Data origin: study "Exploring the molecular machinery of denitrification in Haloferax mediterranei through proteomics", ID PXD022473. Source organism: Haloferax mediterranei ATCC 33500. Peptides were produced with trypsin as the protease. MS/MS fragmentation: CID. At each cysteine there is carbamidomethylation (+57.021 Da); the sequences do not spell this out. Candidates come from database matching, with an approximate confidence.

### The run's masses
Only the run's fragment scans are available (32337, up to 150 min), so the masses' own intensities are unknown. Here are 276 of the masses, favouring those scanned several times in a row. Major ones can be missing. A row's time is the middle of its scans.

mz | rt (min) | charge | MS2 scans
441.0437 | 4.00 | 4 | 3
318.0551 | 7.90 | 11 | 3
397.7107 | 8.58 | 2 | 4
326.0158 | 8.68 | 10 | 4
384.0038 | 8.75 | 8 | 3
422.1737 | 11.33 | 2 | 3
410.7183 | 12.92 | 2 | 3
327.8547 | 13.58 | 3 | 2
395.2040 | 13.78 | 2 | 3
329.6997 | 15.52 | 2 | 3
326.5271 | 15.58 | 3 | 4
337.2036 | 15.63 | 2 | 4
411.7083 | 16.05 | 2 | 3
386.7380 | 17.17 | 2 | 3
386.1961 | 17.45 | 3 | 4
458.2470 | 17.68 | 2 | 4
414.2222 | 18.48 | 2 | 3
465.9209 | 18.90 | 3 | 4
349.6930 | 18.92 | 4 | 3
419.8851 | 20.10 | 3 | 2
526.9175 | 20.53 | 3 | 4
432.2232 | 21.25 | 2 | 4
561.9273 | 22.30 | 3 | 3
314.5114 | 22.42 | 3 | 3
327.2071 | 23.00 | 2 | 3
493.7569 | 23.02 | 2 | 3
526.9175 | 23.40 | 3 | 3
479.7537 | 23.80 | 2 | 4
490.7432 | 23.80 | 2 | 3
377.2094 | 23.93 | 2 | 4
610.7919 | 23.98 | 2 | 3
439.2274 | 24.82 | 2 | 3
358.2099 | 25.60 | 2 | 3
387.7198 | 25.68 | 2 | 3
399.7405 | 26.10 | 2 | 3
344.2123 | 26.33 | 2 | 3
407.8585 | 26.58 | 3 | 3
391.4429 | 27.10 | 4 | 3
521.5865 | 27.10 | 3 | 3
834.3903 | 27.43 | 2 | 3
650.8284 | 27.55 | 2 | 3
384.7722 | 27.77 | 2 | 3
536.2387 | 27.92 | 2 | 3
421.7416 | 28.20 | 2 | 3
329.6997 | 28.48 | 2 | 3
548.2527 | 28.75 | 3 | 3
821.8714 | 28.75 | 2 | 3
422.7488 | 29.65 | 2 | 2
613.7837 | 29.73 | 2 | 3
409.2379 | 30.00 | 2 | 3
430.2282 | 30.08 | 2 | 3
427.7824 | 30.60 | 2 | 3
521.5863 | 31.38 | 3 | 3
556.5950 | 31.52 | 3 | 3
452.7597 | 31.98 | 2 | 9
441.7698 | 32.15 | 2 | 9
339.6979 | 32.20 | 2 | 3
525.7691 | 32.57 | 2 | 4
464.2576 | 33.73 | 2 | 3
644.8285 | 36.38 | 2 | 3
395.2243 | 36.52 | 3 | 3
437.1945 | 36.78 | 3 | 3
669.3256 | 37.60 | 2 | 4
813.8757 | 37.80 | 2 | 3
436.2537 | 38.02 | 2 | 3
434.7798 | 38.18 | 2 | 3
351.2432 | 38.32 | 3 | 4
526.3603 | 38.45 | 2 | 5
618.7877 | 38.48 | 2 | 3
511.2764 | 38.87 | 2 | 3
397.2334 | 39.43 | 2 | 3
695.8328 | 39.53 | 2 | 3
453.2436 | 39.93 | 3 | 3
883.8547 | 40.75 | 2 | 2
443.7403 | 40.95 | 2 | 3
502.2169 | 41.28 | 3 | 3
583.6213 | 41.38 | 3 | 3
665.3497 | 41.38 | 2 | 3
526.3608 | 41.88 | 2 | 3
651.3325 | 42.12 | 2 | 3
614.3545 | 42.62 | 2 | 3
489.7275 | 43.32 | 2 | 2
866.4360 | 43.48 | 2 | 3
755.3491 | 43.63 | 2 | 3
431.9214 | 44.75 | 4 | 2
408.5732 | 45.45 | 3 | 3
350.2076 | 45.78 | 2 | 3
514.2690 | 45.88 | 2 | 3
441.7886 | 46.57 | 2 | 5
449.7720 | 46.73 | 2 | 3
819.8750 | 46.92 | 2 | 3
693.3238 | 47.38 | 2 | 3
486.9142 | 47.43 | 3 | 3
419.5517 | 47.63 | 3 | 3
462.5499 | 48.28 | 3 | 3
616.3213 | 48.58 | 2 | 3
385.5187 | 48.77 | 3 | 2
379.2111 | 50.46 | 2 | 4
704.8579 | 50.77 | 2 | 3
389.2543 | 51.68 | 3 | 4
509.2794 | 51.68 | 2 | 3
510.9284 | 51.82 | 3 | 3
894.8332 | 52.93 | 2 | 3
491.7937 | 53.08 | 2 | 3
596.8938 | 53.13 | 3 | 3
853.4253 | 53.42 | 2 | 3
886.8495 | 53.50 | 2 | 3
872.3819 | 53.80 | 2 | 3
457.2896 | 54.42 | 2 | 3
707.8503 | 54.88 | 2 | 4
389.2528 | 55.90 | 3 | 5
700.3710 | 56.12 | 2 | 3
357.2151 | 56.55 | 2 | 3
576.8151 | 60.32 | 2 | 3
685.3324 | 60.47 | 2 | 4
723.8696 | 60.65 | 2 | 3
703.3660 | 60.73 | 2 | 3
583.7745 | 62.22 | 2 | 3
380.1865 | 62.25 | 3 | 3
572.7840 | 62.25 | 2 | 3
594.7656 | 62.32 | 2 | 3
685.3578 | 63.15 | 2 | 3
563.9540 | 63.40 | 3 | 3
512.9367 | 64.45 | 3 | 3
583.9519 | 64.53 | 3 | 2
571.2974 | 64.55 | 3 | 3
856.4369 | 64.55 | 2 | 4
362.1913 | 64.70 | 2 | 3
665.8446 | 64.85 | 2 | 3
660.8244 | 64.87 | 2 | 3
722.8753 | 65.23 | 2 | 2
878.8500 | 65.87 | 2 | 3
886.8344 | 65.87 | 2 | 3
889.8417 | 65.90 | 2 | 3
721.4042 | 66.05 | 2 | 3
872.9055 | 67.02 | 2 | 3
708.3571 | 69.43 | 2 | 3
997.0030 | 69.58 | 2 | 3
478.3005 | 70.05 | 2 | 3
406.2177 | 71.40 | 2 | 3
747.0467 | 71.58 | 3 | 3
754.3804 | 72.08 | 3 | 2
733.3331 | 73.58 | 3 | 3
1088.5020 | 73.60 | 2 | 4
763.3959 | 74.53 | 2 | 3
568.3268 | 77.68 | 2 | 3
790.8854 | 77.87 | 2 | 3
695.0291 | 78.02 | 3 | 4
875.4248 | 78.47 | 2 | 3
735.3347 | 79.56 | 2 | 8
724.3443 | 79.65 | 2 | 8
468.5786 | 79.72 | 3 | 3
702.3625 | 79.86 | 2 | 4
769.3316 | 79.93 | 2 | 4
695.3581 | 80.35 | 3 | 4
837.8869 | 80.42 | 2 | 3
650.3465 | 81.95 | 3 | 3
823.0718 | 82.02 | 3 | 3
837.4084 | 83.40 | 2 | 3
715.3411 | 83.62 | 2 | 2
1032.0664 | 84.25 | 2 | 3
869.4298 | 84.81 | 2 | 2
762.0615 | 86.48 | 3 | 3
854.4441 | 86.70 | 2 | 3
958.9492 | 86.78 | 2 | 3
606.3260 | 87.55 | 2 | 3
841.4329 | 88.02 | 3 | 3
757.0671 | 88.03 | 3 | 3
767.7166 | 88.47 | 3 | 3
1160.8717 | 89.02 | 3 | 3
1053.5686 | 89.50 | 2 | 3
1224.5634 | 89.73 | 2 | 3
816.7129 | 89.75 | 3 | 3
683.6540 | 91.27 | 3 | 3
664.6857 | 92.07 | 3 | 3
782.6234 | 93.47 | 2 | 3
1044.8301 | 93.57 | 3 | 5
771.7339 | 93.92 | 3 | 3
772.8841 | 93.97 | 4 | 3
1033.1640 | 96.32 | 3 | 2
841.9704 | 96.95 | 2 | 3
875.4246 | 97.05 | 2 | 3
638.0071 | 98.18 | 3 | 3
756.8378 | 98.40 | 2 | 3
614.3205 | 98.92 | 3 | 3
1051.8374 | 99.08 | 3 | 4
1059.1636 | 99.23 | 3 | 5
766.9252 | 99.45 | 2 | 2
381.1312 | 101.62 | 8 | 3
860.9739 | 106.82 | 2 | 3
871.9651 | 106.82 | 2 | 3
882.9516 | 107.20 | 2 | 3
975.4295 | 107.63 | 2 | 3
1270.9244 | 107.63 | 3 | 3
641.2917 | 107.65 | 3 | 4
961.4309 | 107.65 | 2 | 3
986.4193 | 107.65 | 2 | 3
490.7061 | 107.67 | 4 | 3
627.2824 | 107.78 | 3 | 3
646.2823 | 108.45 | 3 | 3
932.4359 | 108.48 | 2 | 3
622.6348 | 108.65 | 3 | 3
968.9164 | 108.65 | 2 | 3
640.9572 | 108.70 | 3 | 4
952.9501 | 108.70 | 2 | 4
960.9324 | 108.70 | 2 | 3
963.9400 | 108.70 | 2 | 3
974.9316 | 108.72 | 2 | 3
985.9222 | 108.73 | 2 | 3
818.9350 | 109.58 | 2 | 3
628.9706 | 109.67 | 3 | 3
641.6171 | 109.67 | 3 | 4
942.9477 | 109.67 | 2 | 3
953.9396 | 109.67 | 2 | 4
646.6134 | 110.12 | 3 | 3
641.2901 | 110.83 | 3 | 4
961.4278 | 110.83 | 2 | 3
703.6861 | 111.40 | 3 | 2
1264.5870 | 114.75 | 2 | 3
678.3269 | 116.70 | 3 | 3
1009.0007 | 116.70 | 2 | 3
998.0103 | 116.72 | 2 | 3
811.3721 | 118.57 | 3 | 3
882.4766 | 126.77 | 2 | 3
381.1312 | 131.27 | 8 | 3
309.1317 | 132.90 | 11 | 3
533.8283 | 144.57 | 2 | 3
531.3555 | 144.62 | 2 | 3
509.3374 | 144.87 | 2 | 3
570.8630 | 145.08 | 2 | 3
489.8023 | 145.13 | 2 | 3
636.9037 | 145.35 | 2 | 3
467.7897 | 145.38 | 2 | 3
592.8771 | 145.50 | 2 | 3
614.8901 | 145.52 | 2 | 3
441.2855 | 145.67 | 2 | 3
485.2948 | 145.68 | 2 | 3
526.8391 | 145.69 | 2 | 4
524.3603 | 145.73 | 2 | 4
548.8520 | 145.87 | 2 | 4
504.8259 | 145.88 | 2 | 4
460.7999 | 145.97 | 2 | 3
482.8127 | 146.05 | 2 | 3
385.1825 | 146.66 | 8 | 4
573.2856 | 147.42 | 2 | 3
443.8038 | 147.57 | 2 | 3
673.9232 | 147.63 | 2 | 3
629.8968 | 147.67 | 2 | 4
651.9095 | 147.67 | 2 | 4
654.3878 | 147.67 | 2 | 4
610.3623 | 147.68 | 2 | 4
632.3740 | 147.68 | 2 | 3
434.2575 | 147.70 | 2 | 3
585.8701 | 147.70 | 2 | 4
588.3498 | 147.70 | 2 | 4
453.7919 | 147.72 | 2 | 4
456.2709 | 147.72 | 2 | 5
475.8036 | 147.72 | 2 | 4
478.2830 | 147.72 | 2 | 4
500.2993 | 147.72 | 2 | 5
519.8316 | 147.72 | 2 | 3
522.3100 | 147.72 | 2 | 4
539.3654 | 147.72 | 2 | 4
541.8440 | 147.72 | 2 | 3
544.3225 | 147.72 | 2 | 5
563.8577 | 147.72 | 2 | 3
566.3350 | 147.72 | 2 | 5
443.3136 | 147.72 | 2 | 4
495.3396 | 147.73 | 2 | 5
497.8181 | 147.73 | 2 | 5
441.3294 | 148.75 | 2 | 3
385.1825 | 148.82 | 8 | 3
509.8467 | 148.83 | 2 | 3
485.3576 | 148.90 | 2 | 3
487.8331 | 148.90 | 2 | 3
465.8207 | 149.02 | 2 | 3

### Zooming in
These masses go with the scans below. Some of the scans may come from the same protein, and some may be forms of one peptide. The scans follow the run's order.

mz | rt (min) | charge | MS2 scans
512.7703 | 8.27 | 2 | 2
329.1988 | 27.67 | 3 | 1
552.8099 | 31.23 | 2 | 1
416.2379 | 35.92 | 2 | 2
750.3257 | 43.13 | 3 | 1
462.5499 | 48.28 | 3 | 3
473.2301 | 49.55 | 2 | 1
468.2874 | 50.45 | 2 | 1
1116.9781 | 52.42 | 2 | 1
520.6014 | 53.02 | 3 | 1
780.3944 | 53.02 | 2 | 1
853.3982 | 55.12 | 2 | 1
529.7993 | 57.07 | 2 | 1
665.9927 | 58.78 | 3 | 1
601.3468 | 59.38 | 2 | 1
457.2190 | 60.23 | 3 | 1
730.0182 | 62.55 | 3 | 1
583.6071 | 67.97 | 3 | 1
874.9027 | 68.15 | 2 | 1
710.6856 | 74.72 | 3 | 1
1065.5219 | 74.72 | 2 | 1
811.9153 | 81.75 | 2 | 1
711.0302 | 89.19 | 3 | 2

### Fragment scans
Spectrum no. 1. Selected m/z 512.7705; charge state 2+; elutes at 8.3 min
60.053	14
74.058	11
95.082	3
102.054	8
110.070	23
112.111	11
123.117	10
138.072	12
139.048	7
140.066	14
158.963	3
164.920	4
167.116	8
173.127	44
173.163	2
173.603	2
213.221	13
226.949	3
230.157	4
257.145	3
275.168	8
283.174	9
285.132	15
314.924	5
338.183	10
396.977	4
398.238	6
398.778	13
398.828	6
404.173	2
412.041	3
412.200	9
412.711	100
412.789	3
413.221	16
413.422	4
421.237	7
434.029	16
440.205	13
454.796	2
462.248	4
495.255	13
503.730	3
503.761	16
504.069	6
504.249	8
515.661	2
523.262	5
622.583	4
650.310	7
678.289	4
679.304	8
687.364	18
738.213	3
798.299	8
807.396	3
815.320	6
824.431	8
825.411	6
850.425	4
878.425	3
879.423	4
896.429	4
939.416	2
Peaks accounted for:
m/z 275.17: y2 +QK
m/z 687.36: y6
m/z 824.43: y7 +H
m/z 412.71: y7++
m/z 462.25: y8++ +V
m/z 338.18: b3 +TVH
m/z 878.43: b8
m/z 523.26: y5-NH3
m/z 807.40: y7-NH3
m/z 173.13: a2
m/z 503.76: parent-H2O++
m/z 504.25: parent-NH3++
m/z 110.07: imm. H
Suggested sequence: TVHFHGAQK
Certainty: 90%
Competing matches: none in contention

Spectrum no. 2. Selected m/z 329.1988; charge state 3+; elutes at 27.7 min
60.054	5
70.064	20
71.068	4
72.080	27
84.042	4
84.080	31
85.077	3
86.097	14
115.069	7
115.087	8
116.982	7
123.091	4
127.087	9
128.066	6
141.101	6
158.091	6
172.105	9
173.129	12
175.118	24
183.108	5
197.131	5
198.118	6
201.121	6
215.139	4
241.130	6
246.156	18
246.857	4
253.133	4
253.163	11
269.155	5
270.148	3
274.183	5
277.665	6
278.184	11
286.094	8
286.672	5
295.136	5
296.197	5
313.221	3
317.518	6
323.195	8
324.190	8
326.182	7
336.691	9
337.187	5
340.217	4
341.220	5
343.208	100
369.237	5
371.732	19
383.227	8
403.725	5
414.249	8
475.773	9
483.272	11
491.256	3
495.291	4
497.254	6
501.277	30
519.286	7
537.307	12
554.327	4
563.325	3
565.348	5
Peaks accounted for:
m/z 175.12: y1 +R
m/z 246.16: y2 +A
m/z 343.21: y3 +P
m/z 172.11: y3++
m/z 414.25: y4 +A
m/z 501.28: y5 +S
m/z 336.69: y6++ +K[Carbamyl]
m/z 201.12: b2 +VT
m/z 286.67: b5++ +LK[Carbamyl]S
m/z 158.09: y1-NH3
m/z 115.07: y2-NH3++
m/z 326.18: y3-NH3
m/z 483.27: y5-H2O
m/z 296.20: b3-H2O
m/z 554.33: b5-H2O
m/z 277.67: b5-H2O++
m/z 173.13: a2
m/z 323.20: parent-H2O+++
m/z 215.14: internal-TL
m/z 70.06: imm. P
m/z 72.08: imm. V
m/z 86.10: imm. L/I
m/z 71.07: imm. P 13C
Suggested sequence: VTLK[Carbamyl]SAPAR
Certainty: 85%
Competing matches: none in contention

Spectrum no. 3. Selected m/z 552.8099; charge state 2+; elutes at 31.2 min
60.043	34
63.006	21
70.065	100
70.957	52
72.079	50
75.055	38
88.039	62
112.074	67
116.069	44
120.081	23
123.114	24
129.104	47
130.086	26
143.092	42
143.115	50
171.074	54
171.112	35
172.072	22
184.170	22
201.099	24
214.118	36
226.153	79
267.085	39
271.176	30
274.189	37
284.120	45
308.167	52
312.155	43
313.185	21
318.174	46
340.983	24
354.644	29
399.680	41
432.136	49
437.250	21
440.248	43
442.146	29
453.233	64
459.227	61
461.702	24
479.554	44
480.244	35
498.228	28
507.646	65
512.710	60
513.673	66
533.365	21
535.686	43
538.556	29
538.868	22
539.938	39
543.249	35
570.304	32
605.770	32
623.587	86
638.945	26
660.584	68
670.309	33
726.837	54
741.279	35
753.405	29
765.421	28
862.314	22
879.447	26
Peaks accounted for:
m/z 318.17: y3 +NGK
m/z 879.45: y8
m/z 226.15: b2 +KP
m/z 440.25: b4 +DV
m/z 129.10: y1-H2O
m/z 130.09: y1-NH3
m/z 480.24: y9-NH3++
m/z 313.19: a3
m/z 70.07: imm. P
m/z 72.08: imm. V
m/z 88.04: imm. D
m/z 120.08: imm. F
Suggested sequence: KPDVFTVNGK
Certainty: 80%
Competing matches: none in contention

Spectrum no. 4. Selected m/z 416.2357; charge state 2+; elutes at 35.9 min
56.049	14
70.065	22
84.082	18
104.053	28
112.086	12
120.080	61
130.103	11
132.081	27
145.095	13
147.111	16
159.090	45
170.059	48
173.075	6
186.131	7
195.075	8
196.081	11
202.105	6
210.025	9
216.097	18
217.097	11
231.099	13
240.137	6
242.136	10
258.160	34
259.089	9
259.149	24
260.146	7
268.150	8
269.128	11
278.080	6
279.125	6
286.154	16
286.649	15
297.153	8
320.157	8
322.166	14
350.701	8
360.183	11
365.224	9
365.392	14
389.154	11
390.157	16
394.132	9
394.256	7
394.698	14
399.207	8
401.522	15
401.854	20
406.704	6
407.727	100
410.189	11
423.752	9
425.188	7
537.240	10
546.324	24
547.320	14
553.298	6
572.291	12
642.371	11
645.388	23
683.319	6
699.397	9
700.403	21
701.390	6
Peaks accounted for:
m/z 147.11: y1 +K
m/z 546.32: y5
m/z 645.39: y6 +V
m/z 286.15: b2 +WV
m/z 572.29: b5 +NTA
m/z 258.16: a2
m/z 407.73: parent-NH3++
m/z 159.09: imm. W
Suggested sequence: WVNTAIK
Certainty: 90%
Competing matches: none in contention

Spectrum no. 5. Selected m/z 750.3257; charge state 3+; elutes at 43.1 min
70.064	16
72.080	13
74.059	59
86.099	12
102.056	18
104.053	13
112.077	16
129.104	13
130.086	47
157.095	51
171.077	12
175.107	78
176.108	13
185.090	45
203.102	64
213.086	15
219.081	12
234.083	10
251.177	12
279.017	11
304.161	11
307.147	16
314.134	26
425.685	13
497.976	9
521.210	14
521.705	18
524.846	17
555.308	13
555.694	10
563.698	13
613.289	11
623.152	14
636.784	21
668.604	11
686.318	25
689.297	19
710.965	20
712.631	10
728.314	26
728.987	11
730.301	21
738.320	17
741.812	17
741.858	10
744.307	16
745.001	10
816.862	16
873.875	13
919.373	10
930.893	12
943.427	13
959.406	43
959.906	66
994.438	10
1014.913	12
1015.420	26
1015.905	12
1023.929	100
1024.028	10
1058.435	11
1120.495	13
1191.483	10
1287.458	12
Peaks accounted for:
m/z 613.29: y5
m/z 307.15: y5++
m/z 728.31: y6 +D
m/z 1058.44: y9 +DNT
m/z 636.78: y11++ +TL
m/z 686.32: y12++ +V
m/z 873.88: y15++ +DME
m/z 930.89: y16++ +N
m/z 959.41: y17++ +G
m/z 1023.93: y18++ +E
m/z 203.10: b2 +TT
m/z 994.44: y9-CH4SO
m/z 521.21: y9-NH3++
m/z 1014.91: y18-H2O++
m/z 1015.42: y18-NH3++
m/z 185.09: b2-H2O
m/z 314.13: b3-H2O
m/z 74.06: a1
m/z 175.11: a2
m/z 728.99: parent-CH4SO+++
m/z 744.31: parent-H2O+++
m/z 70.06: imm. P
m/z 72.08: imm. V
m/z 86.10: imm. L/I
m/z 102.06: imm. E
m/z 104.05: imm. M
m/z 959.91: y17++ 13C
Suggested sequence: TTEGNDMEVTLDNTDGM[Oxidation]RPH
Certainty: 90%
Competing matches: none in contention

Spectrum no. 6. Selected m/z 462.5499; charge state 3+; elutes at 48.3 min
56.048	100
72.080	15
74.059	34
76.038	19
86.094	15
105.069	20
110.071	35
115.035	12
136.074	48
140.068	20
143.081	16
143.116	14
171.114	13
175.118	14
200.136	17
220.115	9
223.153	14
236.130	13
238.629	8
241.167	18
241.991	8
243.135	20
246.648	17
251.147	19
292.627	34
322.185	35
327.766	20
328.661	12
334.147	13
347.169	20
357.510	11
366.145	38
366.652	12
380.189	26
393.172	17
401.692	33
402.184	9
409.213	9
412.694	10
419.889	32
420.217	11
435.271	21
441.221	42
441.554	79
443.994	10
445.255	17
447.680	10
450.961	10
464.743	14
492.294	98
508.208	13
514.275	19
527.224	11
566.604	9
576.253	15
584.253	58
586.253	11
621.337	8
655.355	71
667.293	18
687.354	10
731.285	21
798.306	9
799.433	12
Peaks accounted for:
m/z 175.12: y1 +R
m/z 322.19: y2 +F
m/z 435.27: y3 +I
m/z 492.29: y4 +G
m/z 246.65: y4++
m/z 655.36: y5 +Y
m/z 401.69: y6++ +M[Oxidation]
m/z 251.15: b2 +HI
m/z 380.19: b3 +E
m/z 527.22: b4 +M[Oxidation]
m/z 584.25: b5 +G
m/z 292.63: b5++
m/z 731.29: b6 +M[Oxidation]
m/z 366.15: b6++
m/z 447.68: b7++ +Y
m/z 223.15: a2
m/z 143.12: internal-GI-CO
m/z 171.11: internal-GI
m/z 86.09: imm. L/I
m/z 110.07: imm. H
m/z 136.07: imm. Y
Suggested sequence: HIEM[Oxidation]GM[Oxidation]YGIFR
Certainty: 99%
Competing matches: none in contention

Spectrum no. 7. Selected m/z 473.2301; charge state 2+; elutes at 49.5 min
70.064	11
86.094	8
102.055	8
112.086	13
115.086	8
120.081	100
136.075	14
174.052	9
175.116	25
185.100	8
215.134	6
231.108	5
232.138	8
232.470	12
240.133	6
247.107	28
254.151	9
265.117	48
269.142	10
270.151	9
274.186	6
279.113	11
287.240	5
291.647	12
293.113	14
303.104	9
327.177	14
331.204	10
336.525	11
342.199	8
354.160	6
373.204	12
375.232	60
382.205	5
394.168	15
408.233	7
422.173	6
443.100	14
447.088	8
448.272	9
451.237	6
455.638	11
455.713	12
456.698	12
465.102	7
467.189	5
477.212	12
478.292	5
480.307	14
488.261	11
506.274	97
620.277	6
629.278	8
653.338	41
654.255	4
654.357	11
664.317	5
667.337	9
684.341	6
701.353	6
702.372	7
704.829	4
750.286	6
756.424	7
Peaks accounted for:
m/z 175.12: y1 +R
m/z 274.19: y2 +V
m/z 375.23: y3 +T
m/z 506.27: y4 +M
m/z 653.34: y5 +F
m/z 327.18: y5++
m/z 293.11: b2 +EY
m/z 488.26: y4-H2O
m/z 422.17: b3-H2O
m/z 654.26: b5-H2O
m/z 102.06: a1
m/z 265.12: a2
m/z 279.11: internal-FM
m/z 112.09: imm. R-NH3
m/z 120.08: imm. F
m/z 136.08: imm. Y
Suggested sequence: EYFMTVR
Certainty: 99%
Competing matches: none in contention

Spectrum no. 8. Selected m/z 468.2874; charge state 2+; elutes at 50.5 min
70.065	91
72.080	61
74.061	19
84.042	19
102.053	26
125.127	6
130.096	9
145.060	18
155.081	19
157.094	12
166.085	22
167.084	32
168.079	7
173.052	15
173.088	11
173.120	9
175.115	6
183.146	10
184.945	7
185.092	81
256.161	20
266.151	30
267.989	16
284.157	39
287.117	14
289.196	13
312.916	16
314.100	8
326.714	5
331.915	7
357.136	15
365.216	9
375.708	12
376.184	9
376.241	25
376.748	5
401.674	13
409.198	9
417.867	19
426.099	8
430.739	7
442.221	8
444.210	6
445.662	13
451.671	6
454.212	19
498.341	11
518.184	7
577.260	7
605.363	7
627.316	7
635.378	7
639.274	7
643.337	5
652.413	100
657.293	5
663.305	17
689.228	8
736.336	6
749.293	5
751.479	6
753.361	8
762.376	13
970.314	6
Peaks accounted for: no ion series assigned
Suggested sequence: unassigned

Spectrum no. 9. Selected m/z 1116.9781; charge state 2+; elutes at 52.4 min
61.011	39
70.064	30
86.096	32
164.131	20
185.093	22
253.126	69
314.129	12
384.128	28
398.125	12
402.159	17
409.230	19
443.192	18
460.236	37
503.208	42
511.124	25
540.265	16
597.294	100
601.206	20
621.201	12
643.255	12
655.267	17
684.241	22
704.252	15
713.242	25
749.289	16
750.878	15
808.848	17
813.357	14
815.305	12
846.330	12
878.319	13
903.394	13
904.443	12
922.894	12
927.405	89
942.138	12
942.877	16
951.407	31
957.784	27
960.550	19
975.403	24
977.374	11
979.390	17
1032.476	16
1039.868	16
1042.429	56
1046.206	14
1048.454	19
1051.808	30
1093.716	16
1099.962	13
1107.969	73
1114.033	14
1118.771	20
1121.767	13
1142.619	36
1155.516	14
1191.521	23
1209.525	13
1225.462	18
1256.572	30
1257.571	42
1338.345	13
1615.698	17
Against scan 5, this peptide measures about 16.01 Da lighter. Shifted by that mass, divided by the ion's charge: that scan's y9 to 1042.43, y16++ to 922.89, y17++ to 951.41.
Peaks accounted for:
m/z 253.13: y2 +PH
m/z 409.23: y3 +R
m/z 540.27: y4 +M
m/z 597.29: y5 +G
m/z 813.36: y7 +TD
m/z 927.41: y8 +N
m/z 1042.43: y9 +D
m/z 1155.52: y10 +L
m/z 1256.57: y11 +T
m/z 1615.70: y14 +MEV
m/z 922.89: y16++ +ND
m/z 951.41: y17++ +G
m/z 503.21: b5
m/z 749.29: b7 +DM
m/z 878.32: b8 +E
m/z 977.37: b9 +V
m/z 1191.52: b11 +TL
m/z 185.09: b2-H2O
m/z 314.13: b3-H2O
m/z 601.21: b6-NH3
m/z 1107.97: parent-H2O++
m/z 402.16: internal-TEGN
m/z 70.06: imm. P
m/z 86.10: imm. L/I
m/z 1257.57: y11 13C
Suggested sequence: TTEGNDMEVTLDNTDGMRPH
Certainty: 99%
Competing matches: none in contention

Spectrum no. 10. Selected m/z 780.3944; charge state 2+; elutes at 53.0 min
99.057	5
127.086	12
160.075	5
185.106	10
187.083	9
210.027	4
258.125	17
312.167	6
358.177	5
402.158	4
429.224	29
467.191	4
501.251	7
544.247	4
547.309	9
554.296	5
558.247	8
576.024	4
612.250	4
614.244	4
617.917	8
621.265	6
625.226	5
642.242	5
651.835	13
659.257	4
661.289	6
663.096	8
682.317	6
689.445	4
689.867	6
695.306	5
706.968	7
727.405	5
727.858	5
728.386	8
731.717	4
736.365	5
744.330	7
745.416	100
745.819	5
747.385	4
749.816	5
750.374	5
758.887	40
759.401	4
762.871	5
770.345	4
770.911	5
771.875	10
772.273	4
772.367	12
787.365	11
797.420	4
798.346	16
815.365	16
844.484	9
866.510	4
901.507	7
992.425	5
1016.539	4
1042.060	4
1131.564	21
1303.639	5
Peaks accounted for:
m/z 745.42: y7
m/z 844.48: y8 +V
m/z 901.51: y9 +G
m/z 1016.54: y10 +D
m/z 1131.56: y11 +D
m/z 651.84: y12++ +K[Carbamyl]
m/z 258.13: b2 +AW
m/z 429.22: b3 +K[Carbamyl]
m/z 544.25: b4 +D
m/z 815.37: b7 +DGV
m/z 727.41: y7-H2O
m/z 728.39: y7-NH3
m/z 736.37: y13-NH3++
m/z 642.24: b5-NH3
m/z 798.35: b7-NH3
m/z 771.88: parent-NH3++
m/z 402.16: internal-K[Carbamyl]DD
Suggested sequence: AWK[Carbamyl]DDGVPTTTGIR
Certainty: 40%
Competing matches: none in contention

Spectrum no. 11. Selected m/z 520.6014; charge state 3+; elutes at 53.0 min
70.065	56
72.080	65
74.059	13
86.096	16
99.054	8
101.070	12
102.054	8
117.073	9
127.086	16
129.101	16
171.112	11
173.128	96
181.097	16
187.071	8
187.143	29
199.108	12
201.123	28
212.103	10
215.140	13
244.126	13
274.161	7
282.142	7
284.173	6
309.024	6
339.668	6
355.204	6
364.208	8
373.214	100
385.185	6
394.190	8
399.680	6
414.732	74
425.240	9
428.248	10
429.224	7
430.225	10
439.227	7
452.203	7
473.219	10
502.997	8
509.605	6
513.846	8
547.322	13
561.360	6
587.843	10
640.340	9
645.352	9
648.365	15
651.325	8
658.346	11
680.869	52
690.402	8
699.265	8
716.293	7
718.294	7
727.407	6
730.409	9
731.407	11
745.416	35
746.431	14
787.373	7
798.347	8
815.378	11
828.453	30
Peaks accounted for:
m/z 547.32: y5
m/z 274.16: y5++
m/z 648.37: y6 +T
m/z 745.42: y7 +P
m/z 373.21: y7++
m/z 429.22: b3 +AWK[Carbamyl]
m/z 716.29: b6 +DDG
m/z 815.38: b7 +V
m/z 727.41: y7-H2O
m/z 364.21: y7-H2O++
m/z 699.27: b6-NH3
m/z 798.35: b7-NH3
m/z 399.68: b7-NH3++
m/z 787.37: a7
m/z 70.07: imm. P
m/z 72.08: imm. V
m/z 74.06: imm. T
m/z 86.10: imm. L/I
Suggested sequence: AWK[Carbamyl]DDGVPTTTGIR
Certainty: 30%
Competing matches: [Carbamyl]-AWKDDGVPTTTGIR (5%)
Same sequence; the site is what is uncertain.

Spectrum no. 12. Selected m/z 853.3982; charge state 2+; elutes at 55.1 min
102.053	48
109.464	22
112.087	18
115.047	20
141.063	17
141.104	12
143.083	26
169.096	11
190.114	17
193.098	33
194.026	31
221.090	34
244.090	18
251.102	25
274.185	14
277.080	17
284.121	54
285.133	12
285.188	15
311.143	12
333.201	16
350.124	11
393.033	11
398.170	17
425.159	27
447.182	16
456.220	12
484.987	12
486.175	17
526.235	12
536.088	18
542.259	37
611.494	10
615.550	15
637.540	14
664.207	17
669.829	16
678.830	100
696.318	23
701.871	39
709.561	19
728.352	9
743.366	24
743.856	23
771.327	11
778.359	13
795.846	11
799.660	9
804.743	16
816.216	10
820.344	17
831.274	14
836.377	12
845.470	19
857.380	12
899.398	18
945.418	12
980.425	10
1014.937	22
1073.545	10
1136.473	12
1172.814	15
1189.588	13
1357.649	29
Peaks accounted for:
m/z 274.19: y2 +VR
m/z 1073.55: y8
m/z 678.83: y11++ +PAD
m/z 743.37: y12++ +E
m/z 221.09: b2 +GY
m/z 447.18: b4 +EP
m/z 669.83: y11-H2O++
m/z 193.10: a2
m/z 102.05: imm. E
m/z 112.09: imm. R-NH3
Suggested sequence: GYEPADKEYFMTVR
Certainty: 90%
Competing matches: none in contention

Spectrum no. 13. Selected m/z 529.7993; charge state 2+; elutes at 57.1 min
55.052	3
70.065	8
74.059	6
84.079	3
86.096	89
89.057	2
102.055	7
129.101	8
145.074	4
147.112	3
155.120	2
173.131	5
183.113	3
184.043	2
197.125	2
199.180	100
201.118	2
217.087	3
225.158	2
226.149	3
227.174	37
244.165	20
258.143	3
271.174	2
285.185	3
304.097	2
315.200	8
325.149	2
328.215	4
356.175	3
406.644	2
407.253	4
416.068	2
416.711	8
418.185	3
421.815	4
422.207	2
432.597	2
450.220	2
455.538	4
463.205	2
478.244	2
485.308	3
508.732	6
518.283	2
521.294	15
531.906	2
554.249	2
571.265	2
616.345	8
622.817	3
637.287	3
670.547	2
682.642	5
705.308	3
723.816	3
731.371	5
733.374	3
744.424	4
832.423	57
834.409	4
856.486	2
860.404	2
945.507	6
Peaks accounted for:
m/z 147.11: y1 +K
m/z 244.17: y2 +P
m/z 315.20: y3 +A
m/z 485.31: y5 +GL
m/z 616.35: y6 +M
m/z 731.37: y7 +D
m/z 832.42: y8 +T
m/z 416.71: y8++
m/z 945.51: y9 +I
m/z 227.17: b2 +LI
m/z 129.10: y1-H2O
m/z 199.18: a2
m/z 521.29: parent-NH3++
m/z 304.10: internal-DMG
m/z 70.07: imm. P
m/z 74.06: imm. T
m/z 86.10: imm. L/I
Suggested sequence: LITDMGLAPK
Certainty: 99%
Competing matches: none in contention

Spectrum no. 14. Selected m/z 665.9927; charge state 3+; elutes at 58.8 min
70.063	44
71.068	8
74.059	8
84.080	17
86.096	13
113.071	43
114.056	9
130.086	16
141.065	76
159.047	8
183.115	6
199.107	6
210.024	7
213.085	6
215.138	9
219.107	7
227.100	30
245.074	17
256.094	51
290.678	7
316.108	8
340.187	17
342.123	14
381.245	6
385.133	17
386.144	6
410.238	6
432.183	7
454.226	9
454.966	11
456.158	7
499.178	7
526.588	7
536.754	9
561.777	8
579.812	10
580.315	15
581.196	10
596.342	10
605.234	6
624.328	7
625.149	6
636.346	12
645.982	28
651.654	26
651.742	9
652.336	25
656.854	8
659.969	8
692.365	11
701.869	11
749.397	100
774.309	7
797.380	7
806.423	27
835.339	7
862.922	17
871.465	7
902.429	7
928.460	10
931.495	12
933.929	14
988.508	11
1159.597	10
Peaks accounted for:
m/z 931.50: y8
m/z 988.51: y9 +G
m/z 579.81: y11++ +GL
m/z 636.35: y12++ +I
m/z 749.40: y14++ +PE
m/z 806.42: y15++ +N
m/z 928.46: y17++ +DE
m/z 141.07: b1 +[Carbamyl]-P
m/z 256.09: b2 +D
m/z 385.13: b3 +E
m/z 499.18: b4 +N
m/z 692.37: y13-NH3++
m/z 902.43: b17-H2O++
m/z 113.07: a1
m/z 340.19: internal-PEI
m/z 70.06: imm. P
m/z 84.08: imm. K-NH3
m/z 86.10: imm. L/I
Suggested sequence: [Carbamyl]-PDENPEIGLGAEDAEIKR
Certainty: 35%
Competing matches: none in contention

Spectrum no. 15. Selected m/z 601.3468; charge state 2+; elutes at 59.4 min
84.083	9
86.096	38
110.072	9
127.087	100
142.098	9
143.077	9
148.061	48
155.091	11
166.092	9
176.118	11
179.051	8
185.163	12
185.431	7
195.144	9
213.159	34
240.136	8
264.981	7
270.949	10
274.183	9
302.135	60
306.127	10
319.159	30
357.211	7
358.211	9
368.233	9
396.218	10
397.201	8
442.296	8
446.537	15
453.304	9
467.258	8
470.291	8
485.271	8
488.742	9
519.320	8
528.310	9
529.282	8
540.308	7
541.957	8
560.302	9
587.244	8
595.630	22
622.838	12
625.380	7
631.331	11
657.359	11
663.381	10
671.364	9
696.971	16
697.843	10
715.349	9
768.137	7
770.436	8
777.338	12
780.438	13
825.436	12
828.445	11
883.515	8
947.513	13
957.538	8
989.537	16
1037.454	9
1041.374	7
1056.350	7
Peaks accounted for:
m/z 148.06: y1 +E
m/z 319.16: y2 +K[Carbamyl]
m/z 560.30: y5 +GAL
m/z 631.33: y6 +A
m/z 989.54: y10
m/z 213.16: b2 +IV
m/z 357.21: b4 +SG
m/z 470.29: b5 +L
m/z 770.44: b9
m/z 883.52: b10 +L
m/z 302.14: y2-NH3
m/z 485.27: y4-H2O
m/z 715.35: y7-NH3
m/z 828.45: y8-NH3
m/z 185.16: a2
m/z 442.30: a5
m/z 86.10: imm. L/I
Suggested sequence: IVSGLTAGALK[Carbamyl]E
Certainty: 90%
Competing matches: none in contention

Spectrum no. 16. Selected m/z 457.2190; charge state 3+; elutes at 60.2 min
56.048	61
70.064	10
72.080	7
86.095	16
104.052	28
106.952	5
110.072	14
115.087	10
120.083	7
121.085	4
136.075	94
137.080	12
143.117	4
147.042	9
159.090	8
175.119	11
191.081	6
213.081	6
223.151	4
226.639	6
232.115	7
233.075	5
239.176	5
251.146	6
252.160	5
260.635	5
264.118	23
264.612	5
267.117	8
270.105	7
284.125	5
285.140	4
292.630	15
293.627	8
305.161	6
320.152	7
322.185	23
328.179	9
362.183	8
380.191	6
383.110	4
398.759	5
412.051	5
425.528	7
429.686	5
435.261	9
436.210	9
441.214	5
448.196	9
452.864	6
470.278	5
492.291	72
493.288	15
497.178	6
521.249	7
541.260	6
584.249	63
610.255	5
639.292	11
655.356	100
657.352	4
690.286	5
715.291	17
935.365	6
Relative to scan 6, this peptide measures about 15.99 Da lighter. The peaks in common include that scan's b2, b3, b5, b5++, y1, y2, y4 and y5. Moved by the same mass: that scan's b6 to 715.29.
Peaks accounted for:
m/z 175.12: y1 +R
m/z 322.19: y2 +F
m/z 492.29: y4 +GI
m/z 655.36: y5 +Y
m/z 328.18: y5++
m/z 251.15: b2 +HI
m/z 380.19: b3 +E
m/z 264.12: b4++ +M[Oxidation]
m/z 584.25: b5 +G
m/z 292.63: b5++
m/z 715.29: b6 +M
m/z 935.37: b8 +YG
m/z 305.16: y2-NH3
m/z 362.18: b3-H2O
m/z 223.15: a2
m/z 86.10: imm. L/I
m/z 104.05: imm. M
m/z 110.07: imm. H
m/z 120.08: imm. F
m/z 136.08: imm. Y
m/z 137.08: imm. Y 13C
Suggested sequence: HIEM[Oxidation]GMYGIFR
Certainty: 99%
Competing matches: none in contention

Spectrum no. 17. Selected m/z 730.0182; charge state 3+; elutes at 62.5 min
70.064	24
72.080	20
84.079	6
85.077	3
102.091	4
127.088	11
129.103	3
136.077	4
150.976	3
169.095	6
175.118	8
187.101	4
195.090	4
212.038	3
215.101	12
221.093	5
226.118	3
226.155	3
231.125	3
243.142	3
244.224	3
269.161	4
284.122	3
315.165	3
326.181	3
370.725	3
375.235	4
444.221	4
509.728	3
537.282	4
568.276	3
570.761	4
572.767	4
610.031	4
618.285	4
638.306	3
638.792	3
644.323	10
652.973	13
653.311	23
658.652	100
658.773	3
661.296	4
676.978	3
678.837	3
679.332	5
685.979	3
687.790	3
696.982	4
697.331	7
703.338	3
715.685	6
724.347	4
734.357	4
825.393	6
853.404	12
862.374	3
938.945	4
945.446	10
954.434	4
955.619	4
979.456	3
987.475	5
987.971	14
Peaks accounted for:
m/z 175.12: y1 +R
m/z 375.24: y3 +TV
m/z 945.45: y7
m/z 537.28: y8++ +K
m/z 678.84: y11++ +PAD
m/z 853.40: y14++ +GYE
m/z 938.95: y15++ +K[Carbamyl]
m/z 987.48: y16++ +P
m/z 658.65: y16+++
m/z 215.10: b2 +VD
m/z 703.34: b6
m/z 734.36: y12-H2O++
m/z 724.35: parent-NH3+++
m/z 284.12: internal-PAD
m/z 315.17: internal-ADK
m/z 326.18: internal-PK[Carbamyl]G
m/z 568.28: internal-KEYF
m/z 618.29: internal-PK[Carbamyl]GYE
m/z 70.06: imm. P
m/z 72.08: imm. V
m/z 84.08: imm. K-NH3
m/z 136.08: imm. Y
Suggested sequence: VDPK[Carbamyl]GYEPADKEYFMTVR
Certainty: 90%
Competing matches: none in contention

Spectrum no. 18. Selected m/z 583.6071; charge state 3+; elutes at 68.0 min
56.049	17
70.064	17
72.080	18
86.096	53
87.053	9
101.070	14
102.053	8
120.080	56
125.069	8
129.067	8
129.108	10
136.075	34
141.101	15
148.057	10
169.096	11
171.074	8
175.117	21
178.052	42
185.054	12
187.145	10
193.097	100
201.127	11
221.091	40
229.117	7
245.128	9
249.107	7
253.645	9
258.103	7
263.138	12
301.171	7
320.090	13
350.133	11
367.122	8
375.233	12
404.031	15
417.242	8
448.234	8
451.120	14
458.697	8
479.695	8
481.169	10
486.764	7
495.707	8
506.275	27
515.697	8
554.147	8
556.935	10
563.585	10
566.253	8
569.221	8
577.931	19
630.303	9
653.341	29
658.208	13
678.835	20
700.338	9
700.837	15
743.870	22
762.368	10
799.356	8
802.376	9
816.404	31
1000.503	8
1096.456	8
Against scan 7, the neutral mass is about 803.35 Da heavier. Recurring here: scan 7's y1, y3, y4 and y5. Shifted by that mass: scan 7's b2 to 1096.46 (b9 here).
Peaks accounted for:
m/z 175.12: y1 +R
m/z 375.23: y3 +TV
m/z 506.28: y4 +M
m/z 253.65: y4++
m/z 653.34: y5 +F
m/z 816.40: y6 +Y
m/z 700.34: y11++
m/z 221.09: b2 +GY
m/z 350.13: b3 +E
m/z 1096.46: b9
m/z 245.13: y4-NH3++
m/z 193.10: a2
m/z 577.93: parent-NH3+++
m/z 141.10: internal-PA-CO
m/z 169.10: internal-PA
m/z 70.06: imm. P
m/z 72.08: imm. V
m/z 120.08: imm. F
m/z 136.08: imm. Y
m/z 700.84: y11++ 13C
Suggested sequence: GYEPADK[Carbamyl]EYFMTVR
Certainty: 75%
Competing matches: none in contention

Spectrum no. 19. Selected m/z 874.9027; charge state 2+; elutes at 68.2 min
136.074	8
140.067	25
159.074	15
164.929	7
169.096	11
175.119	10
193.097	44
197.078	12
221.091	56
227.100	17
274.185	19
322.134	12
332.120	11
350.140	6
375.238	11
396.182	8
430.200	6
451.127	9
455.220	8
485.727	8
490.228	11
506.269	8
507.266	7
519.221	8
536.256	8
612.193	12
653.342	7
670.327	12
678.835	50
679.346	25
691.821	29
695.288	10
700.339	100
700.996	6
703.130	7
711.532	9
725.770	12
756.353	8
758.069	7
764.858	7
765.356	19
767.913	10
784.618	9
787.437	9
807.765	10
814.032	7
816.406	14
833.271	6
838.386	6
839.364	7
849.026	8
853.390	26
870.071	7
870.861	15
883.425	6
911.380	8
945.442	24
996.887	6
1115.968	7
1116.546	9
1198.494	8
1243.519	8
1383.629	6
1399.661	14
Relative to scan 12, this peptide measures about 43.01 Da heavier. The peaks in common include that scan's b2 and y2. Moved by the same mass, divided by the ion's charge: scan 12's y8 to 1116.55, y11++ to 700.34, y12++ to 764.86.
Peaks accounted for:
m/z 175.12: y1 +R
m/z 274.19: y2 +V
m/z 375.24: y3 +T
m/z 506.27: y4 +M
m/z 653.34: y5 +F
m/z 816.41: y6 +Y
m/z 945.44: y7 +E
m/z 1116.55: y8 +K[Carbamyl]
m/z 1399.66: y11 +PAD
m/z 700.34: y11++
m/z 764.86: y12++ +E
m/z 221.09: b2 +GY
m/z 350.14: b3 +E
m/z 1243.52: b10
m/z 691.82: y11-NH3++
m/z 756.35: y12-NH3++
m/z 332.12: b3-H2O
m/z 193.10: a2
m/z 322.13: a3
m/z 169.10: internal-PA
m/z 227.10: internal-EP
m/z 455.22: internal-PADK[Carbamyl]
m/z 136.07: imm. Y
Suggested sequence: GYEPADK[Carbamyl]EYFMTVR
Certainty: 90%
Competing matches: none in contention

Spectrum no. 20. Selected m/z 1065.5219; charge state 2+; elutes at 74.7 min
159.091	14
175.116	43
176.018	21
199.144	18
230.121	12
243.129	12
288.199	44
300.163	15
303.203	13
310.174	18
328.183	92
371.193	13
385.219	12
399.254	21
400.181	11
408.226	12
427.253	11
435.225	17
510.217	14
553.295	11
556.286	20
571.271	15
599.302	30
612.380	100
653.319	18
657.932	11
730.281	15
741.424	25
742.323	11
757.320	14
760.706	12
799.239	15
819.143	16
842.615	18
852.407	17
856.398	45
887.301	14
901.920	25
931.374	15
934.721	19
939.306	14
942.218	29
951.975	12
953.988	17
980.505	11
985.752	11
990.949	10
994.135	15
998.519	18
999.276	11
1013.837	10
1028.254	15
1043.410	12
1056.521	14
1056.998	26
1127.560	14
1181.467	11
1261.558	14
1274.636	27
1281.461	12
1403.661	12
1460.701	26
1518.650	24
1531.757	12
Peaks accounted for:
m/z 175.12: y1 +R
m/z 288.20: y2 +L
m/z 612.38: y5 +PNI
m/z 741.42: y6 +E
m/z 998.52: y8 +EQ
m/z 1127.56: y9 +E
m/z 1274.64: y10 +F
m/z 1403.66: y11 +E
m/z 1460.70: y12 +G
m/z 1531.76: y13 +A
m/z 852.41: y15++ +GD
m/z 901.92: y16++ +V
m/z 328.18: b3 +VEV
m/z 427.25: b4 +V
m/z 599.30: b6 +GD
m/z 856.40: b9 +AGE
m/z 1261.56: b12 +FEE
m/z 1518.65: b14 +QE
m/z 980.51: y8-H2O
m/z 310.17: b3-H2O
m/z 1056.52: parent-H2O++
m/z 1057.00: parent-NH3++
m/z 199.14: internal-VV
m/z 371.19: internal-VVGD
Suggested sequence: VEVVGDAGEFEEQEPNILR
Certainty: 98%
Competing matches: none in contention

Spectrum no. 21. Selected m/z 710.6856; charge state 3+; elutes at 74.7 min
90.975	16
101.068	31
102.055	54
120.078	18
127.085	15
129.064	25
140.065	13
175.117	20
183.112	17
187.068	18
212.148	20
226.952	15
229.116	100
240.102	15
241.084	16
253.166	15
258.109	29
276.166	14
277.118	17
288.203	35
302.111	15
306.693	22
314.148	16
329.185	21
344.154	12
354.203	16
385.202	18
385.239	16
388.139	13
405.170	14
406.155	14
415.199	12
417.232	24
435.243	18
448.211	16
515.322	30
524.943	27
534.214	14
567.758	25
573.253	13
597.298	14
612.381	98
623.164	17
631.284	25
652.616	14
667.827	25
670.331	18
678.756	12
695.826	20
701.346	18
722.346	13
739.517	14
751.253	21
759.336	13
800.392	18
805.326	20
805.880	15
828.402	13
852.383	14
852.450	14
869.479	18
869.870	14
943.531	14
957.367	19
The same neutral mass as scan 20, at another charge and at about the same time. The peaks in common include scan 20's y1, y2 and y5.
Peaks accounted for:
m/z 175.12: y1 +R
m/z 288.20: y2 +L
m/z 515.32: y4 +NI
m/z 612.38: y5 +P
m/z 306.69: y5++
m/z 869.48: y7 +QE
m/z 435.24: y7++
m/z 852.38: y15++
m/z 229.12: b2 +VE
m/z 670.33: b7
m/z 852.45: y7-NH3
m/z 722.35: y12-NH3++
m/z 258.11: internal-AGE
m/z 385.20: internal-EVVG
m/z 405.17: internal-AGEF
m/z 406.16: internal-EFE
m/z 534.21: internal-FEEQ
m/z 102.06: imm. E
m/z 120.08: imm. F
Suggested sequence: VEVVGDAGEFEEQEPNILR
Certainty: 90%
Competing matches: none in contention

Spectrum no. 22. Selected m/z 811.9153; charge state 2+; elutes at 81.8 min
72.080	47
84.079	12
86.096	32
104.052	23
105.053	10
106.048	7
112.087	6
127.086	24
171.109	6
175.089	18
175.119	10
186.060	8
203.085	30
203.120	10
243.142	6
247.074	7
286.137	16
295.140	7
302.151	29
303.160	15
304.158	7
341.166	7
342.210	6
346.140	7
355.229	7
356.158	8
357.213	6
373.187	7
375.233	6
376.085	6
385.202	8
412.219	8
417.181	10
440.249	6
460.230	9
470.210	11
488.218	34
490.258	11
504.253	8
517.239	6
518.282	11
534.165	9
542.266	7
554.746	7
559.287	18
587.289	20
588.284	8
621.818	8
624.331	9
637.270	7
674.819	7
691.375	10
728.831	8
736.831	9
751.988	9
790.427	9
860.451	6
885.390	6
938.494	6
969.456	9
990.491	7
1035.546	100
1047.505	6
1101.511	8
Peaks accounted for:
m/z 175.12: y1 +R
m/z 375.23: y3 +TV
m/z 490.26: y4 +D
m/z 938.49: y8
m/z 1035.55: y9 +P
m/z 518.28: y9++
m/z 203.09: b2 +AM
m/z 302.15: b3 +V
m/z 373.19: b4 +A
m/z 488.22: b5 +D
m/z 587.29: b6 +V
m/z 559.29: y10-NH3++
m/z 470.21: b5-H2O
m/z 175.09: a2
m/z 417.18: internal-MVAD
m/z 72.08: imm. V
m/z 86.10: imm. L/I
m/z 104.05: imm. M
m/z 112.09: imm. R-NH3
Suggested sequence: AMVADVPTFSIDTVR at M+1
Certainty: 99%
Competing matches: none in contention

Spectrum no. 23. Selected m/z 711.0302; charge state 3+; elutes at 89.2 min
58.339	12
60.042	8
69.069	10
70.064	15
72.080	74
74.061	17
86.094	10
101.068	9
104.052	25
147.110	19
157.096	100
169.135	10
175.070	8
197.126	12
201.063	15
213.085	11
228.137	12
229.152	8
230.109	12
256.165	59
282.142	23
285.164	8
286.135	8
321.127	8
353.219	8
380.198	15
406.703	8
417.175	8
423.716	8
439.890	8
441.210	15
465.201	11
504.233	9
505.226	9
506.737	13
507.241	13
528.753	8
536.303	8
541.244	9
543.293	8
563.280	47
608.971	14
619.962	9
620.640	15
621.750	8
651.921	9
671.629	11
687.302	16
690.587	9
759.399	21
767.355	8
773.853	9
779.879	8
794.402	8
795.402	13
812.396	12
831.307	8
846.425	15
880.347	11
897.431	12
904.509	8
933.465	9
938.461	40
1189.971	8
Peaks accounted for: no ion series assigned
Suggested sequence: unassigned

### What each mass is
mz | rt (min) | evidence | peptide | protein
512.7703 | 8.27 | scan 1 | TVHFHGAQK | aniA
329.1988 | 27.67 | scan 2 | VTLK[Carbamyl]SAPAR | aniA
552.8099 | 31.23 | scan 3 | KPDVFTVNGK (uncertain) | aniA, if the peptide is right
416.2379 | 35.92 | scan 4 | WVNTAIK | malFG-4
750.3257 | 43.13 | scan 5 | TTEGNDMEVTLDNTDGM[Oxidation]RPH | aniA
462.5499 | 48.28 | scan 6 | HIEM[Oxidation]GM[Oxidation]YGIFR | aniA
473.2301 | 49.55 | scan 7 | EYFMTVR | aniA
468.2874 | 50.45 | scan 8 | unknown | -
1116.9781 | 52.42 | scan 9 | TTEGNDMEVTLDNTDGMRPH | aniA
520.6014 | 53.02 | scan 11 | AWK[Carbamyl]DDGVPTTTGIR (only a guess) | aniA, if the peptide is right
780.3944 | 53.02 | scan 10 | AWK[Carbamyl]DDGVPTTTGIR (only a guess) | aniA, if the peptide is right
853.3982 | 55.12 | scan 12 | GYEPADKEYFMTVR | aniA
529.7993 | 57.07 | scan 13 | LITDMGLAPK | malFG-4
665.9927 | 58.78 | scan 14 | [Carbamyl]-PDENPEIGLGAEDAEIKR (only a guess) | malFG-4, if the peptide is right
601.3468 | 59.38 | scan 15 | IVSGLTAGALK[Carbamyl]E | malFG-4
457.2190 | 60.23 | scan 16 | HIEM[Oxidation]GMYGIFR | aniA
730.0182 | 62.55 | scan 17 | VDPK[Carbamyl]GYEPADKEYFMTVR | aniA
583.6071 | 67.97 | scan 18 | GYEPADK[Carbamyl]EYFMTVR (uncertain) | aniA, if the peptide is right
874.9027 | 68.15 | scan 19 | GYEPADK[Carbamyl]EYFMTVR | aniA
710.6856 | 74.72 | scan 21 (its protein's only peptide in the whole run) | VEVVGDAGEFEEQEPNILR | rpoD (rests on one peptide)
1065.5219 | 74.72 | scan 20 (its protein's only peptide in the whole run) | VEVVGDAGEFEEQEPNILR | rpoD (rests on one peptide)
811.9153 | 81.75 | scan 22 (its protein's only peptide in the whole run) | AMVADVPTFSIDTVR at M+1 | rpoD (rests on one peptide)
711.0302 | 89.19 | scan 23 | unknown | -

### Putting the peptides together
- Scans 1, 2, 5, 6, 7, 9, 12, 16, 17 and 19: 7 peptides of Membrane protein (aniA, I3R6M2). These scans cover residues 77-85, 122-150 and 194-222 of its 386 residues. Scans 3, 10, 11 and 18 may belong here too.
- Scans 4, 13 and 15: 3 peptides of Carbohydrate ABC transporter permease (malFG-4, I3R824). These scans cover residues 25-31, 69-78 and 308-319 of its 319 residues. Scan 14 may belong here too.
- Scans 20, 21 and 22: 2 peptides of DNA-directed RNA polymerase subunit Rpo3 (rpoD, I3R8A6). These scans cover residues 35-49 and 157-175 of its 260 residues.